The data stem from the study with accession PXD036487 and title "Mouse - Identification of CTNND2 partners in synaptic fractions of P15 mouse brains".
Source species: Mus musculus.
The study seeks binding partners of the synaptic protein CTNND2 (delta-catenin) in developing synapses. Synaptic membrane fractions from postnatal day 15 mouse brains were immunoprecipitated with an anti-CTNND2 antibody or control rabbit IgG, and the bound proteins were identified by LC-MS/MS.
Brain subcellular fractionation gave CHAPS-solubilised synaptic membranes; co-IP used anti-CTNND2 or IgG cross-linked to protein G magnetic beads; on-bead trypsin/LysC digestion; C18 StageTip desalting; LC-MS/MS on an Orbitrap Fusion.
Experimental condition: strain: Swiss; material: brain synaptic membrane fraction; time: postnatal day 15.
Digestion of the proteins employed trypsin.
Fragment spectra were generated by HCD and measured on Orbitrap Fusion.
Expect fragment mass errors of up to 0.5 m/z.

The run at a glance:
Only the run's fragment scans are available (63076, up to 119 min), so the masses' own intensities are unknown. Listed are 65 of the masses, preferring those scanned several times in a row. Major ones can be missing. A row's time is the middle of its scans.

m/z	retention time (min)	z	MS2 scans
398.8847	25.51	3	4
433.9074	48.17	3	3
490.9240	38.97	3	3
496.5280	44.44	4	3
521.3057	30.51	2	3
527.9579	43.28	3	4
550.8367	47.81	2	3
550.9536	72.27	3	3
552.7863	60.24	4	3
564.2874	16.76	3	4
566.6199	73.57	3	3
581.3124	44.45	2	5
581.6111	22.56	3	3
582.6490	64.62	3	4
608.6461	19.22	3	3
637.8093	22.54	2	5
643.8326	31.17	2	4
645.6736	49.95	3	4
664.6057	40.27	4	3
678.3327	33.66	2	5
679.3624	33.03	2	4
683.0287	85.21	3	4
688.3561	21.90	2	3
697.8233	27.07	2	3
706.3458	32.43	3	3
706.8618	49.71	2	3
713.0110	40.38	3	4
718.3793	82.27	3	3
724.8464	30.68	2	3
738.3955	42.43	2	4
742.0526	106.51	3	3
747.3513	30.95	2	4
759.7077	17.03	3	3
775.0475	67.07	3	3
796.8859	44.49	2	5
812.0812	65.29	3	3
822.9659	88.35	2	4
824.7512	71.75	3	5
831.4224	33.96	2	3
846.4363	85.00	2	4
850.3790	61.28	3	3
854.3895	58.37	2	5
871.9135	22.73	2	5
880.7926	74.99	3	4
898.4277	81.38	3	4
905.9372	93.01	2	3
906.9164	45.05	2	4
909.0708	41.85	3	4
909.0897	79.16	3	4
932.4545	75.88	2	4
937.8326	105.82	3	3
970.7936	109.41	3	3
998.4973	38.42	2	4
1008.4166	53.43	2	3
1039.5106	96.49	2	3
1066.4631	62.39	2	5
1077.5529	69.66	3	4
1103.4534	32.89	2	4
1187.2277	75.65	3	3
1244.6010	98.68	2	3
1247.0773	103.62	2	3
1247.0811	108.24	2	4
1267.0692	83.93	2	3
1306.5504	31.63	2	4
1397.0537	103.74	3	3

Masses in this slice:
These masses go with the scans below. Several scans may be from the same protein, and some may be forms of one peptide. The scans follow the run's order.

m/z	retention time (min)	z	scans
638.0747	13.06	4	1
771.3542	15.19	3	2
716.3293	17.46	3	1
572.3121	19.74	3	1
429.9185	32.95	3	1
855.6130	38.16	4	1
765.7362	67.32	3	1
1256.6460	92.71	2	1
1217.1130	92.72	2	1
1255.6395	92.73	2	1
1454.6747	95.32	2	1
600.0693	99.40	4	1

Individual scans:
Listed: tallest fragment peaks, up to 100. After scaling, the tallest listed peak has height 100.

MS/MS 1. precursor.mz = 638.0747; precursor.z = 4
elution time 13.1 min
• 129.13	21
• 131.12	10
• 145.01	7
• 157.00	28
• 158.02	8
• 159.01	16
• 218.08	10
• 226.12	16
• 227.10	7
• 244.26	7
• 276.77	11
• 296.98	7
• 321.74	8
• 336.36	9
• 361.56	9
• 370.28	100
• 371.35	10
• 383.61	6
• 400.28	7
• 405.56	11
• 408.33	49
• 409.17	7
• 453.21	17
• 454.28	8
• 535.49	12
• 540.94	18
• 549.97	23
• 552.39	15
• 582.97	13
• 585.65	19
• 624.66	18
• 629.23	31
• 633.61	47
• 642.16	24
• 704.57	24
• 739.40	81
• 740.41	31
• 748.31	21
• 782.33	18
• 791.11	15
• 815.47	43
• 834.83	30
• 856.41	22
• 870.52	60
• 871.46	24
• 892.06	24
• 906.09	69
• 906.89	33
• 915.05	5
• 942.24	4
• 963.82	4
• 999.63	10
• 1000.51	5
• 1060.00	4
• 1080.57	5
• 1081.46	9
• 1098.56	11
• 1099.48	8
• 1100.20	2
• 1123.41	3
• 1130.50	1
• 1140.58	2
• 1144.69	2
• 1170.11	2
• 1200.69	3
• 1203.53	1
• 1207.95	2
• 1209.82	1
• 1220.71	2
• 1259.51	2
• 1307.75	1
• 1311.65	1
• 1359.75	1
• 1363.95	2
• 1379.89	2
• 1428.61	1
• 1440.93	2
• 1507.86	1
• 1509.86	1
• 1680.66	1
Top hit: RAPQVPGGREETESSSAAPGANKPR (confidence 99%)
From: Capping protein, Arp2/3 and myosin-I linker protein 3 (Carmil3, Q3UFQ8)
Fragment annotation: y3 +KPR at 400.28, y6 +GAN at 642.16, y6++ at 321.74, y7 +P at 739.40, y7++ at 370.28, y8++ +A at 405.56, y16++ at 815.47, y20++ at 999.63, b4 at 453.21, b5 +V at 552.39, b5++ at 276.77, b13++ at 704.57, b14++ +S at 748.31, b15++ +S at 791.11, b16++ +S at 834.83, b17++ +A at 870.52, b18++ +A at 906.09, y1-H2O at 157.00, b15-H2O++ at 782.33, a1 at 129.13, prec-H2O++++ at 633.61, y7 isotope at 740.41

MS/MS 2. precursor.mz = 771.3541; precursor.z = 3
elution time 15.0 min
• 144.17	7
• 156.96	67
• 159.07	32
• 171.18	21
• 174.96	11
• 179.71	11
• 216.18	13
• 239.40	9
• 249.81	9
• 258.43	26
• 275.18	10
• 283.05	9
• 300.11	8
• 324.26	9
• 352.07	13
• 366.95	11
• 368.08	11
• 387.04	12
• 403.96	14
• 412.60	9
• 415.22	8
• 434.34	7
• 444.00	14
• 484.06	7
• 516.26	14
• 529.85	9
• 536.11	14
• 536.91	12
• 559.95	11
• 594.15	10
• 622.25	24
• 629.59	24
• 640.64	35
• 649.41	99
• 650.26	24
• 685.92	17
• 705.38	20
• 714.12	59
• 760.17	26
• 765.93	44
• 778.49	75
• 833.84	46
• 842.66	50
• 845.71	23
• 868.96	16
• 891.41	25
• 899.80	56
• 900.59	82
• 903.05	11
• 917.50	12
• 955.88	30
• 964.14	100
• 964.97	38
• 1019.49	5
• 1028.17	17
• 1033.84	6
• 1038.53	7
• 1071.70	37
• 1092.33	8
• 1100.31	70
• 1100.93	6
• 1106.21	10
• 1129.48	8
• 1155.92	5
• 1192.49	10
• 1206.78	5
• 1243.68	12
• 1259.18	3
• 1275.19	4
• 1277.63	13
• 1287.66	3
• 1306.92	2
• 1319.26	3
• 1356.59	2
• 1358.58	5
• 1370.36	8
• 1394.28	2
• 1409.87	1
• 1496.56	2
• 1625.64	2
Top hit: LGSQQDQEEPEGQGPTDQGRR (confidence 99%)
From: Capping protein, Arp2/3 and myosin-I linker protein 3 (Carmil3, Q3UFQ8)
Fragment annotation: y4 at 516.26, y6++ +TD at 366.95, y12++ at 649.41, y14++ +EE at 778.49, y15++ +Q at 842.66, y17++ +QD at 964.14, y18++ +Q at 1028.17, y18+++ at 685.92, y20++ +GS at 1100.31, b2 +LG at 171.18, b3 +S at 258.43, b6 +QQD at 629.59, y8++ or b8++ at 444.00, y13++ or b13++ at 714.12, y10 or y19++ at 1071.70

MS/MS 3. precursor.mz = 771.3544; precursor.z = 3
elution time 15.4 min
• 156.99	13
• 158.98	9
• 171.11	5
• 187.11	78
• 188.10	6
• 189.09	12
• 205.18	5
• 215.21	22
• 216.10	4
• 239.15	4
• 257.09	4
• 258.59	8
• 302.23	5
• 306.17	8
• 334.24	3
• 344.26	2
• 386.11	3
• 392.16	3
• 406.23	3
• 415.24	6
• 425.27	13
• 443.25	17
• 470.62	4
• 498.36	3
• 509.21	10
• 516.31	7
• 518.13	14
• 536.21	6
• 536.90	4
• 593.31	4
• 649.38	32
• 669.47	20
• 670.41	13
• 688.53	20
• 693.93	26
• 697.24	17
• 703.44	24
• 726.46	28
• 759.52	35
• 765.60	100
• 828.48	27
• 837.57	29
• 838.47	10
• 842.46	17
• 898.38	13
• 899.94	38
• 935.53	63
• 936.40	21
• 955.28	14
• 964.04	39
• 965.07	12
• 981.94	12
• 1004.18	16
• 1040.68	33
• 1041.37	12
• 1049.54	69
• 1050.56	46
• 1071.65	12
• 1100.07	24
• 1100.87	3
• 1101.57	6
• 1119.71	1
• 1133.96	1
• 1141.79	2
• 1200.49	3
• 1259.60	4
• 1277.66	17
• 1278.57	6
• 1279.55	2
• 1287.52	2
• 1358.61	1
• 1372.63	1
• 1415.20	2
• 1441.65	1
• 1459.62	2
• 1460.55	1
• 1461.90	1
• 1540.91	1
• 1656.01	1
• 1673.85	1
Same precursor as scan 2 and at about the same time. Recurring here: scan 2's b2, y4, y12++, y15++, y17++ and y20++.
Top hit: LGSQQDQEEPEGQGPTDQGRR (confidence 99%)
From: Capping protein, Arp2/3 and myosin-I linker protein 3 (Carmil3, Q3UFQ8)
Fragment annotation: y4 at 516.31, y4++ at 258.59, y7++ +PTD at 415.24, y10++ +GQG at 536.21, y11 +E at 1200.49, y12++ +P at 649.38, y15++ +QEE at 842.46, y16++ +D at 899.94, y17++ +Q at 964.04, y20++ +GSQ at 1100.07, b2 +LG at 171.11, b4 +SQ at 386.11, y4-H2O at 498.36, y19++ or y10 at 1071.65, prec-H2O+++ at 765.60

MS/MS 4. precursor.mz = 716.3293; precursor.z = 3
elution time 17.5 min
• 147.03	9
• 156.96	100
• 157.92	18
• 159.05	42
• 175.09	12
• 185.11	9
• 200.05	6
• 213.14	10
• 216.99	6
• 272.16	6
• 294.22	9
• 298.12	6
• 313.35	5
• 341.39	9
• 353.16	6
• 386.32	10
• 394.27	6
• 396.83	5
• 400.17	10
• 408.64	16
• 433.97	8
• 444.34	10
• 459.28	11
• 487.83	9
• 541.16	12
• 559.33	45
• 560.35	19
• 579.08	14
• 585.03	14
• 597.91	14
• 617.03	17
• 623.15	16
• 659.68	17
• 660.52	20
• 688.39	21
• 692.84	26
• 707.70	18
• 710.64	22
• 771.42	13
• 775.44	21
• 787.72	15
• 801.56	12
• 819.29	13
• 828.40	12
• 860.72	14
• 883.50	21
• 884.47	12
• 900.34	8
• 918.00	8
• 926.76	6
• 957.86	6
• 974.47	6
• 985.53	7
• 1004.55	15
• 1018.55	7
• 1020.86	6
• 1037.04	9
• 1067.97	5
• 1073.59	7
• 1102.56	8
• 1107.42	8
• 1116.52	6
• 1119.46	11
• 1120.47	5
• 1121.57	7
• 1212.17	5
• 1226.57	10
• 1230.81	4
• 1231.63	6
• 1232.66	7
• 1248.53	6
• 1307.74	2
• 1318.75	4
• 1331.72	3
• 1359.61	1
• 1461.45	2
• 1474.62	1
Top hit: REGTDPDQEDSTQAWQKR (confidence 99%)
From: Capping protein, Arp2/3 and myosin-I linker protein 3 (Carmil3, Q3UFQ8)
Fragment annotation: y1 +R at 175.09, y5 at 688.39, y7++ +TQ at 459.28, y8 +S at 1004.55, y9 +D at 1119.46, y10 +E at 1248.53, b4 at 444.34, b5 +D at 559.33, b7 +PD at 771.42, b7++ at 386.32, b12 at 1331.72, y1-H2O at 156.96, y9-NH3 at 1102.56, y10-NH3 at 1231.63, b5-H2O at 541.16, prec-H2O+++ at 710.64, imm(W) at 159.05, y9 isotope at 1120.47

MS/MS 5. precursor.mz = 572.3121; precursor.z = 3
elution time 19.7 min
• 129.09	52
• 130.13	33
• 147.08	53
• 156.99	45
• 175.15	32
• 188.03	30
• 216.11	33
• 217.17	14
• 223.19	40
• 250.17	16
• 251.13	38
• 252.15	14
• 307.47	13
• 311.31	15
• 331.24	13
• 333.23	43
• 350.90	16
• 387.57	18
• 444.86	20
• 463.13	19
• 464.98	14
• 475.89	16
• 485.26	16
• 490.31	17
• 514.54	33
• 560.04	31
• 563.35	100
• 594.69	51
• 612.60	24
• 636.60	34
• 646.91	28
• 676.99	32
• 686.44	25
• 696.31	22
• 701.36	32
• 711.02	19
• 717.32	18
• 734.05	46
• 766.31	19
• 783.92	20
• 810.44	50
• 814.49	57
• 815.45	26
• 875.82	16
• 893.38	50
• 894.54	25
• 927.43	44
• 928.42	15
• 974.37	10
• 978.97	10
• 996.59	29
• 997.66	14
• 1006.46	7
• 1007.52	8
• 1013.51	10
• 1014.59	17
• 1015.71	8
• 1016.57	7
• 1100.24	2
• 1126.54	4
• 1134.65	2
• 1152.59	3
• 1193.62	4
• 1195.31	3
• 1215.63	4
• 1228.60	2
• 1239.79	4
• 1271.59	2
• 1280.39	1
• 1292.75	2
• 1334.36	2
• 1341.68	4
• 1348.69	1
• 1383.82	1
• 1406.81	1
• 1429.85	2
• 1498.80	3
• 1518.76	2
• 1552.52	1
Top hit: unidentified

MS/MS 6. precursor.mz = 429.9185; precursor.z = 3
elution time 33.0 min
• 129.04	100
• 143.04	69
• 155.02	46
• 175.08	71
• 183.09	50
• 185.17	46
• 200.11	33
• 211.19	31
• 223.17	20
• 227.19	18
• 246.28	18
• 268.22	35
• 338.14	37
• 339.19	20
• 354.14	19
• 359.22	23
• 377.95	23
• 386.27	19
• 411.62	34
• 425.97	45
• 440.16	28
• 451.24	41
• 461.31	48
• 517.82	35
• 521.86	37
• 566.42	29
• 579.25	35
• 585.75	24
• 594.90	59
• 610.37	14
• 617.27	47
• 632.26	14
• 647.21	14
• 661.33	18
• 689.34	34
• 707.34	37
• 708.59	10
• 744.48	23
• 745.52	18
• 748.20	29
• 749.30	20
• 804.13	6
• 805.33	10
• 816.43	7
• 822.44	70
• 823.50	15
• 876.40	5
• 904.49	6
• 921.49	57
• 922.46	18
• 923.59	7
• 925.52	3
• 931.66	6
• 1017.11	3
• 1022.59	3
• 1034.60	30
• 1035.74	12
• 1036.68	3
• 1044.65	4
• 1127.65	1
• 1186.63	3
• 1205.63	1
Top hit: VGPLVDKQIYR (confidence 99%)
From: Teneurin-2 (Tenm2, Q9WTS5)
Fragment annotation: y1 +R at 175.08, y2 +Y at 338.14, y3 +I at 451.24, y4 +Q at 579.25, y5 +K at 707.34, y5++ at 354.14, y6 +D at 822.44, y6++ at 411.62, y7 +V at 921.49, y7++ at 461.31, y8 +L at 1034.60, y8++ at 517.82, y9++ +P at 566.42, y9+++ at 377.95, y10++ +G at 594.90, y7-NH3 at 904.49, y10-H2O++ at 585.75, a2 at 129.04, y6 isotope at 823.50, y7 isotope at 922.46, y8 isotope at 1035.74

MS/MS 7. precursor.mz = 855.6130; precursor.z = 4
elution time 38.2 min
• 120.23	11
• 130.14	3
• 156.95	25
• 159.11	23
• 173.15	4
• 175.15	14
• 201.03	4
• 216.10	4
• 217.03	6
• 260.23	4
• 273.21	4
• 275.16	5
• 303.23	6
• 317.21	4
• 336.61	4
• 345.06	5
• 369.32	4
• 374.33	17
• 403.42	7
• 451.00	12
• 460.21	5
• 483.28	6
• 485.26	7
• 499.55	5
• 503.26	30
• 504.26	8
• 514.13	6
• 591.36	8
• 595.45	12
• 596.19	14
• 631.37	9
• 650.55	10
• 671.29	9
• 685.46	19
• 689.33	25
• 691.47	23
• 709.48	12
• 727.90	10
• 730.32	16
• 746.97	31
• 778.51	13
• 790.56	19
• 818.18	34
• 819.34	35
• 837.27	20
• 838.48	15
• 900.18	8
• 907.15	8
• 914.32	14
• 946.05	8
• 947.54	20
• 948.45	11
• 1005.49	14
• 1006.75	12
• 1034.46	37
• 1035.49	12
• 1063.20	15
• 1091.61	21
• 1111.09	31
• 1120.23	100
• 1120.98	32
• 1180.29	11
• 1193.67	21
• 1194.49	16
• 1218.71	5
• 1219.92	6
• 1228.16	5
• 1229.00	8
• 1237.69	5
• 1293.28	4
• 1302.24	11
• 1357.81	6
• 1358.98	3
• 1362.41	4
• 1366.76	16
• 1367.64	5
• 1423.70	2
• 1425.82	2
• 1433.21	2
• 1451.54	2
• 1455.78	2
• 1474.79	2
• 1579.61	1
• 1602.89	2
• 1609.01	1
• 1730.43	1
Top hit: YNTQRAERETQDSGSGNDDGGFSEEWEAQR (confidence 99%)
From: Presenilin-1 (Psen1, P49769)
Fragment annotation: y1 +R at 175.15, y2 +Q at 303.23, y3 +A at 374.33, y4 +E at 503.26, y5 +W at 689.33, y6 +E at 818.18, y7 +E at 947.54, y8 +S at 1034.46, y9++ +F at 591.36, b13 at 1579.61, b13++ at 790.56, b18++ at 1005.49, b19++ +D at 1063.20, b20++ +G at 1091.61, b21++ +G at 1120.23, b22++ +F at 1193.67, y4-H2O at 485.26, y5-H2O at 671.29, b2-H2O at 260.23, b21-H2O++ at 1111.09, b23-H2O++ at 1228.16, b12++ or b21+++ at 746.97, b14++ or b23-H2O+++ at 819.34, imm(F) at 120.23, imm(W) at 159.11, y4 isotope at 504.26, y7 isotope at 948.45, y8 isotope at 1035.49

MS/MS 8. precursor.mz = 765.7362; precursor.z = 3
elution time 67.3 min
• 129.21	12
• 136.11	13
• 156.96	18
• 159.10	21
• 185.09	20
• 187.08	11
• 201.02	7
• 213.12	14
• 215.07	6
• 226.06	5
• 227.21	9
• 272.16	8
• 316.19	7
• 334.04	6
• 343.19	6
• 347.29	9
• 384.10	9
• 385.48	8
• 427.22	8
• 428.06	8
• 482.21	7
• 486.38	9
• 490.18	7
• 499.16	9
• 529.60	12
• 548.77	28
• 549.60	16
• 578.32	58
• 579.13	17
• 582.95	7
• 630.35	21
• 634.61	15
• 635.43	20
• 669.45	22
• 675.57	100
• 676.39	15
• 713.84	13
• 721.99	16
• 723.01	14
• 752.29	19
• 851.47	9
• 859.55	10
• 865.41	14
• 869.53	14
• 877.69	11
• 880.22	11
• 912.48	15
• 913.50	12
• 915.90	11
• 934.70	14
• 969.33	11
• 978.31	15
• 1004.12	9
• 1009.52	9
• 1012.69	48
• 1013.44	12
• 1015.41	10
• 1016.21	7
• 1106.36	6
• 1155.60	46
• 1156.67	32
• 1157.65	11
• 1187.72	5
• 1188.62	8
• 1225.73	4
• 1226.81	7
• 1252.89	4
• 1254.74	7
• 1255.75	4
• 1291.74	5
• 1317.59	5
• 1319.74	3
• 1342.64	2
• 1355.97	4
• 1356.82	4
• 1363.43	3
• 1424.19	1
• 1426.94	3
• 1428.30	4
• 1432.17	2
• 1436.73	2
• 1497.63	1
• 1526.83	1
Top hit: TGLPGNDDVATVPSGGKVPWSLK (confidence 90%)
From: Teneurin-2 (Tenm2, Q9WTS5)
Fragment annotation: y3 +SLK at 347.29, y5 +PW at 630.35, y9++ at 486.38, y11 +PS at 1155.60, y11++ at 578.32, y12 +V at 1254.74, y13 +T at 1355.97, y14 +A at 1426.94, y14++ at 713.84, y20++ at 1012.69, y20+++ at 675.57, b3 +TGL at 272.16, y1-H2O at 129.21, b8-H2O at 752.29, b9-H2O at 851.47, b21-H2O++ at 1009.52, a10 at 912.48, y13-H2O++ or y20-H2O+++ at 669.45, b9 or y17-H2O++ at 869.53, y11 isotope at 1156.67, y12 isotope at 1255.75, y13 isotope at 1356.82

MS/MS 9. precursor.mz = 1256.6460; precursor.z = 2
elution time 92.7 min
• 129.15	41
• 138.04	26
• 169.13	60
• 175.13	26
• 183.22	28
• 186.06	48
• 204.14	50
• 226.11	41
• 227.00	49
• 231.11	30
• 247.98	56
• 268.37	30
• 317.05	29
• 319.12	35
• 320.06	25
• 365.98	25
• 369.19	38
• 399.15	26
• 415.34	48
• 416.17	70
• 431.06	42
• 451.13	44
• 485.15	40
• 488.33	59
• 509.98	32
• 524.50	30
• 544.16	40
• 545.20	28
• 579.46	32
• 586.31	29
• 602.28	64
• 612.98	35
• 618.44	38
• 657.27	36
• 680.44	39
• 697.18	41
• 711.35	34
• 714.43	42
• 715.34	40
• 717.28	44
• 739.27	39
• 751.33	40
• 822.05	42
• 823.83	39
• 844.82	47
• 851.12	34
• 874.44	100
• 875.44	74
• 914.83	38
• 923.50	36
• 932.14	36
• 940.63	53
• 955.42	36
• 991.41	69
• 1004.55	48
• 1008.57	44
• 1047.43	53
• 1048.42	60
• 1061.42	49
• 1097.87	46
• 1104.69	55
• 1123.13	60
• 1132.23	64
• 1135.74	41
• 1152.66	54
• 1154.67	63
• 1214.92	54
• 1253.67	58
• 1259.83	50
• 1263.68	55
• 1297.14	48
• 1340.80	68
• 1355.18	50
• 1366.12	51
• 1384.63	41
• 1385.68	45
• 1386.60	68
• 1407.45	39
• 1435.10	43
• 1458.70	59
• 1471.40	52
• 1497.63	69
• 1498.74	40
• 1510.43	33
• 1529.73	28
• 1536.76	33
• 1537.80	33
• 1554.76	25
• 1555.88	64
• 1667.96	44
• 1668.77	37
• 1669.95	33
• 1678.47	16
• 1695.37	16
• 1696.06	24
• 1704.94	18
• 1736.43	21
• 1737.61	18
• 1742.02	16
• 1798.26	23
Top hit: AVSTQNLELGLMTYDGNTGLLATK as its M+2 isotope (confidence 95%)
From: Teneurin-2 (Tenm2, Q9WTS5)
Fragment annotation: y2 +TK at 247.98, y3 +A at 319.12, y6 +GLL at 602.28, y9 +GNT at 874.44, y11 +YD at 1152.66, y12 +T at 1253.67, y13 +M at 1384.63, y14 +L at 1497.63, y15 +G at 1554.76, y16 +L at 1667.96, y18++ +LE at 955.42, b7 at 714.43, y14 isotope at 1498.74, y16 isotope at 1668.77

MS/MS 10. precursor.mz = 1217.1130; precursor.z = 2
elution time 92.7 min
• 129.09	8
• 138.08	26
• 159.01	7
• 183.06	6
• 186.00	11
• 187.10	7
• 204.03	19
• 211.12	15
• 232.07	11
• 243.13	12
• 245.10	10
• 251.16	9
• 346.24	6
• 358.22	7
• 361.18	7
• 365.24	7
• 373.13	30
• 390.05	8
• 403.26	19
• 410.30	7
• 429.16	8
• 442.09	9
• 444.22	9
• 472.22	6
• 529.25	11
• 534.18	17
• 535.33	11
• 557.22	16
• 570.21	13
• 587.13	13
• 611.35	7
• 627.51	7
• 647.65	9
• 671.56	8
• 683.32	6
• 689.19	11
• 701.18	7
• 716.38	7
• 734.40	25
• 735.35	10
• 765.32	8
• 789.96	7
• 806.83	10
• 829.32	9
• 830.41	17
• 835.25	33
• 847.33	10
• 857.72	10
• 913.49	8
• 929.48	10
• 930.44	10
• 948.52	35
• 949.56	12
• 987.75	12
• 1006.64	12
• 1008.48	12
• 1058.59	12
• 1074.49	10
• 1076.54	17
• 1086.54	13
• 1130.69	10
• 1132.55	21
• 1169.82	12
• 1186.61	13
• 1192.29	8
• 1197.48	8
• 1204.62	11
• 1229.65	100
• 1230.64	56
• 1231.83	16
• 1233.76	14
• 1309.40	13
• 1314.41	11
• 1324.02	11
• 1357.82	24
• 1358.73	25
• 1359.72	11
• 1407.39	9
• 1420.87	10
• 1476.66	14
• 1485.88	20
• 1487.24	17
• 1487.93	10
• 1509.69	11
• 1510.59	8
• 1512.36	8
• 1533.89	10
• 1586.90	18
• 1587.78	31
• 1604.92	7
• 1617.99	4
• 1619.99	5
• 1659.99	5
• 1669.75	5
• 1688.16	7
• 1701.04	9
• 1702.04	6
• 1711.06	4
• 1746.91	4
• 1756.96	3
Top hit: GTGENQFLTQQPAIITSIMGNGR (confidence 99%)
From: Teneurin-2 (Tenm2, Q9WTS5)
Fragment annotation: y2 +GR at 232.07, y3 +N at 346.24, y4 +G at 403.26, y5 +M at 534.18, y11 at 1132.55, y12 +P at 1229.65, y13 +Q at 1357.82, y14 +Q at 1485.88, y15 +T at 1586.90, b2 +GT at 159.01, b8 at 847.33, b10 +TQ at 1076.54, b11 +Q at 1204.62, b6-NH3 at 570.21, b8-NH3 at 830.41, b10-H2O at 1058.59, b11-H2O at 1186.61, b7 or y7 at 734.40, y9 or b9 at 948.52, y12 isotope at 1230.64, y13 isotope at 1358.73

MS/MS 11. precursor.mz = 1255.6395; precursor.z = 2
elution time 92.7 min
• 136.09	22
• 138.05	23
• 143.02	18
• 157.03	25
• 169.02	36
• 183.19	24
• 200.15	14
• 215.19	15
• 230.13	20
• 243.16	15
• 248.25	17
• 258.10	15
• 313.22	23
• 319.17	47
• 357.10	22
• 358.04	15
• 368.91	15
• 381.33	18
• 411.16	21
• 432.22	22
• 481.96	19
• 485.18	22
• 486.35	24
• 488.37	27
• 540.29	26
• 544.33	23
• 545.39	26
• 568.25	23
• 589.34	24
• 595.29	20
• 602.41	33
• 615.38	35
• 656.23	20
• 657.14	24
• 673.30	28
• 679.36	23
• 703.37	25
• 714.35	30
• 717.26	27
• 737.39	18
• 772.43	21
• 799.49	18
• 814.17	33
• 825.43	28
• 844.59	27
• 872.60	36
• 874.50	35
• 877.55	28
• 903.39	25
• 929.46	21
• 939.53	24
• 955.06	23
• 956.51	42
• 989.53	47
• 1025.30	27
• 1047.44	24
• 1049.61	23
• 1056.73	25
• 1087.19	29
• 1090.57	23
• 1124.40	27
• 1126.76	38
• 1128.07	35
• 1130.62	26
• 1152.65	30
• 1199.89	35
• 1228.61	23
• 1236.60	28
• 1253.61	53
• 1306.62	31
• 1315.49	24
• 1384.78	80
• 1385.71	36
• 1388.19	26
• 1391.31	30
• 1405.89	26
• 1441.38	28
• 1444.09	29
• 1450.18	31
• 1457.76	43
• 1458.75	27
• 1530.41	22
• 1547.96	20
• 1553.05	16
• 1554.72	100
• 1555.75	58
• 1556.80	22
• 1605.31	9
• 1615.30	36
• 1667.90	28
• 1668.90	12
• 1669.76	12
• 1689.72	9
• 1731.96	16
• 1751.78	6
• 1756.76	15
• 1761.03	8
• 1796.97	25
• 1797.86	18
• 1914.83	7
Top hit: AVSTQNLELGLMTYDGNTGLLATK (confidence 99%)
From: Teneurin-2 (Tenm2, Q9WTS5)
Fragment annotation: y2 +TK at 248.25, y3 +A at 319.17, y4 +L at 432.22, y5 +L at 545.39, y6 +G at 602.41, y7 +T at 703.37, y9 +GN at 874.50, y10 +D at 989.53, y11 +Y at 1152.65, y12 +T at 1253.61, y13 +M at 1384.78, y15 +GL at 1554.72, y16 +L at 1667.90, y17 +E at 1796.97, b3 +AVS at 258.10, b7 at 714.35, b9 +EL at 956.51, b11 +GL at 1126.76, y8-H2O at 799.49, y12-NH3 at 1236.60, b8-H2O at 825.43, b9-NH3 at 939.53, a3 or y2-H2O at 230.13, imm(Y) at 136.09, y13 isotope at 1385.71, y15 isotope at 1555.75, y16 isotope at 1668.90, y17 isotope at 1797.86

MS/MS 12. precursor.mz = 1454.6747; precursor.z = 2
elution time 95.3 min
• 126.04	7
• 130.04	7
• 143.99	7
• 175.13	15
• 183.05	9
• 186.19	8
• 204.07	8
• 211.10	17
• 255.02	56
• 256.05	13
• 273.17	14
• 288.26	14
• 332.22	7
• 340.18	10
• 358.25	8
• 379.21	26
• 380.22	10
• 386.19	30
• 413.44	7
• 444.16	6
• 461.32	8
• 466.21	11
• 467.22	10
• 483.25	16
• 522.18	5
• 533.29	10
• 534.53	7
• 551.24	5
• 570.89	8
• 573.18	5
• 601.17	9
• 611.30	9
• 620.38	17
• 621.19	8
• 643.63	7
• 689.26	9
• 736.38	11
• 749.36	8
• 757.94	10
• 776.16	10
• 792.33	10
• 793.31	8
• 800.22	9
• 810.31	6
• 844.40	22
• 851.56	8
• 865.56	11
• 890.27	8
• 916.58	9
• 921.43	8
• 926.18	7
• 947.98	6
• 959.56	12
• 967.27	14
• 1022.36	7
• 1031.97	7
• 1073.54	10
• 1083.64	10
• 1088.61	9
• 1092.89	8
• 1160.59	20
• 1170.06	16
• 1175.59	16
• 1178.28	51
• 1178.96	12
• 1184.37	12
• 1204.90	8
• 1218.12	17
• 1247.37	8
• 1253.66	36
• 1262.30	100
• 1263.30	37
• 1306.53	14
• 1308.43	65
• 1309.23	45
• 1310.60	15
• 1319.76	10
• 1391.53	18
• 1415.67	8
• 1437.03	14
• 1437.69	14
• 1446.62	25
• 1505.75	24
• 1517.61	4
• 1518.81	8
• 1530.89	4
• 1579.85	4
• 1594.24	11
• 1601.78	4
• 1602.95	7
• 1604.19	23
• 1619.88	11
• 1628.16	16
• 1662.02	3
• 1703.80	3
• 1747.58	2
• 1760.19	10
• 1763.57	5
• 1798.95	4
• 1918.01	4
Top hit: [Acetyl]-TEIPAPLSYFQNAQMSEDSHSSSAIR (confidence 99%)
From: Presenilin-1 (Psen1, P49769)
Fragment annotation: y1 +R at 175.13, y2 +I at 288.26, y5 +SSA at 533.29, y6 +S at 620.38, y8 +SH at 844.40, y9 +D at 959.56, y10 +E at 1088.61, y11 +S at 1175.59, y12 +M at 1306.53, y14 +AQ at 1505.75, y15++ +N at 810.31, y17++ +FQ at 947.98, y21++ at 1178.28, y23++ +PA at 1262.30, b1 +[Acetyl]-T at 143.99, b2 +E at 273.17, b3 +I at 386.19, b4 +P at 483.25, b8 at 851.56, b14 at 1602.95, y15-H2O at 1601.78, y16-H2O++ at 865.56, b2-H2O at 255.02, b4-NH3 at 466.21, a3 at 358.25, a7 at 736.38, y6 isotope at 621.19

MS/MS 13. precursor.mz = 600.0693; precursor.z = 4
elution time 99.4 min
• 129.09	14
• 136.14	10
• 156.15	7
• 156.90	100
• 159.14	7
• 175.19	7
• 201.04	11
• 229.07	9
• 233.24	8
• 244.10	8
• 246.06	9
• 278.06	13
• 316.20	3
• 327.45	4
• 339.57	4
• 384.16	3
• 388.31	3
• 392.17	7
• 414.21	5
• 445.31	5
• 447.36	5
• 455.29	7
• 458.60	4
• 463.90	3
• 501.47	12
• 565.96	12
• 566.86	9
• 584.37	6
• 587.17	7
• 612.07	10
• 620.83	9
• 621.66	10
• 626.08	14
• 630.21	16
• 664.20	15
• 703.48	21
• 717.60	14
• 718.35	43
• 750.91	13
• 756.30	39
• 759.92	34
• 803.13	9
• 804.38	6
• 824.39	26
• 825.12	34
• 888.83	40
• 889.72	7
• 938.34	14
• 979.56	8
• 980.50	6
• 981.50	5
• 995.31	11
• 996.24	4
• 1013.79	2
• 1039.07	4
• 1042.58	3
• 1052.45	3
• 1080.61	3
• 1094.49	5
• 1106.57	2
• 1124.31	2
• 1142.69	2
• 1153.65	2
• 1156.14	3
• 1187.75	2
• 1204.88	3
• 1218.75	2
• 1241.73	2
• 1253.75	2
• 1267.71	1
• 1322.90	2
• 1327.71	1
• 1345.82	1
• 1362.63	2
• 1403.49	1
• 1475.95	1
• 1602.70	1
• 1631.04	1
Top hit: MNYNVKELFQELLTLETRR (confidence 99%)
From: GTP-binding protein Di-Ras1 (Diras1, Q91Z61)
Fragment annotation: y1 +R at 175.19, y6++ at 388.31, y8++ +LL at 501.47, y9++ +E at 565.96, y10++ +Q at 630.21, y11++ +F at 703.48, y12++ +L at 759.92, y13++ +E at 824.39, y14++ +K at 888.83, y15++ +V at 938.34, y16++ +N at 995.31, y16+++ at 664.20, y17+++ +Y at 718.35, y18+++ +N at 756.30, b2 +MN at 246.06, b10 at 1267.71, y3-H2O at 414.21, y10-H2O++ at 620.83, y12-H2O++ at 750.91, b2-NH3 at 229.07, b3-NH3 at 392.17, b13-H2O++ at 803.13, y15+++ or b10-NH3++ at 626.08, imm(Y) at 136.14

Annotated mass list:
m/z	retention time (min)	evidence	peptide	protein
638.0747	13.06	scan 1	RAPQVPGGREETESSSAAPGANKPR	Carmil3
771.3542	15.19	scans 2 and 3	LGSQQDQEEPEGQGPTDQGRR	Carmil3
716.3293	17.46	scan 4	REGTDPDQEDSTQAWQKR	Carmil3
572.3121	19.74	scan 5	no label	-
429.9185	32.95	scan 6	VGPLVDKQIYR	Tenm2
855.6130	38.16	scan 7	YNTQRAERETQDSGSGNDDGGFSEEWEAQR	Psen1
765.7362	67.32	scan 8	TGLPGNDDVATVPSGGKVPWSLK	Tenm2
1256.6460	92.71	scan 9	AVSTQNLELGLMTYDGNTGLLATK as its M+2 isotope	Tenm2
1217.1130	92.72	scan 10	GTGENQFLTQQPAIITSIMGNGR	Tenm2
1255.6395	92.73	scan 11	AVSTQNLELGLMTYDGNTGLLATK	Tenm2
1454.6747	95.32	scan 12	[Acetyl]-TEIPAPLSYFQNAQMSEDSHSSSAIR	Psen1
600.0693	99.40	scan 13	MNYNVKELFQELLTLETRR	Diras1

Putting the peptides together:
- Scans 1, 2, 3 and 4: 3 peptides of Capping protein, Arp2/3 and myosin-I linker protein 3 (Carmil3, Q3UFQ8). These scans cover residues 1174-1191, 1288-1312 and 1315-1335 of its 1375 residues.
- Scans 6, 8, 9, 10 and 11: 4 peptides of Teneurin-2 (Tenm2, Q9WTS5). These scans cover residues 420-442, 1187-1209, 1659-1682 and 2058-2068 of its 2764 residues.
- Scans 7 and 12: 2 peptides of Presenilin-1 (Psen1, P49769). These scans cover residues 2-27 and 315-344 of its 467 residues.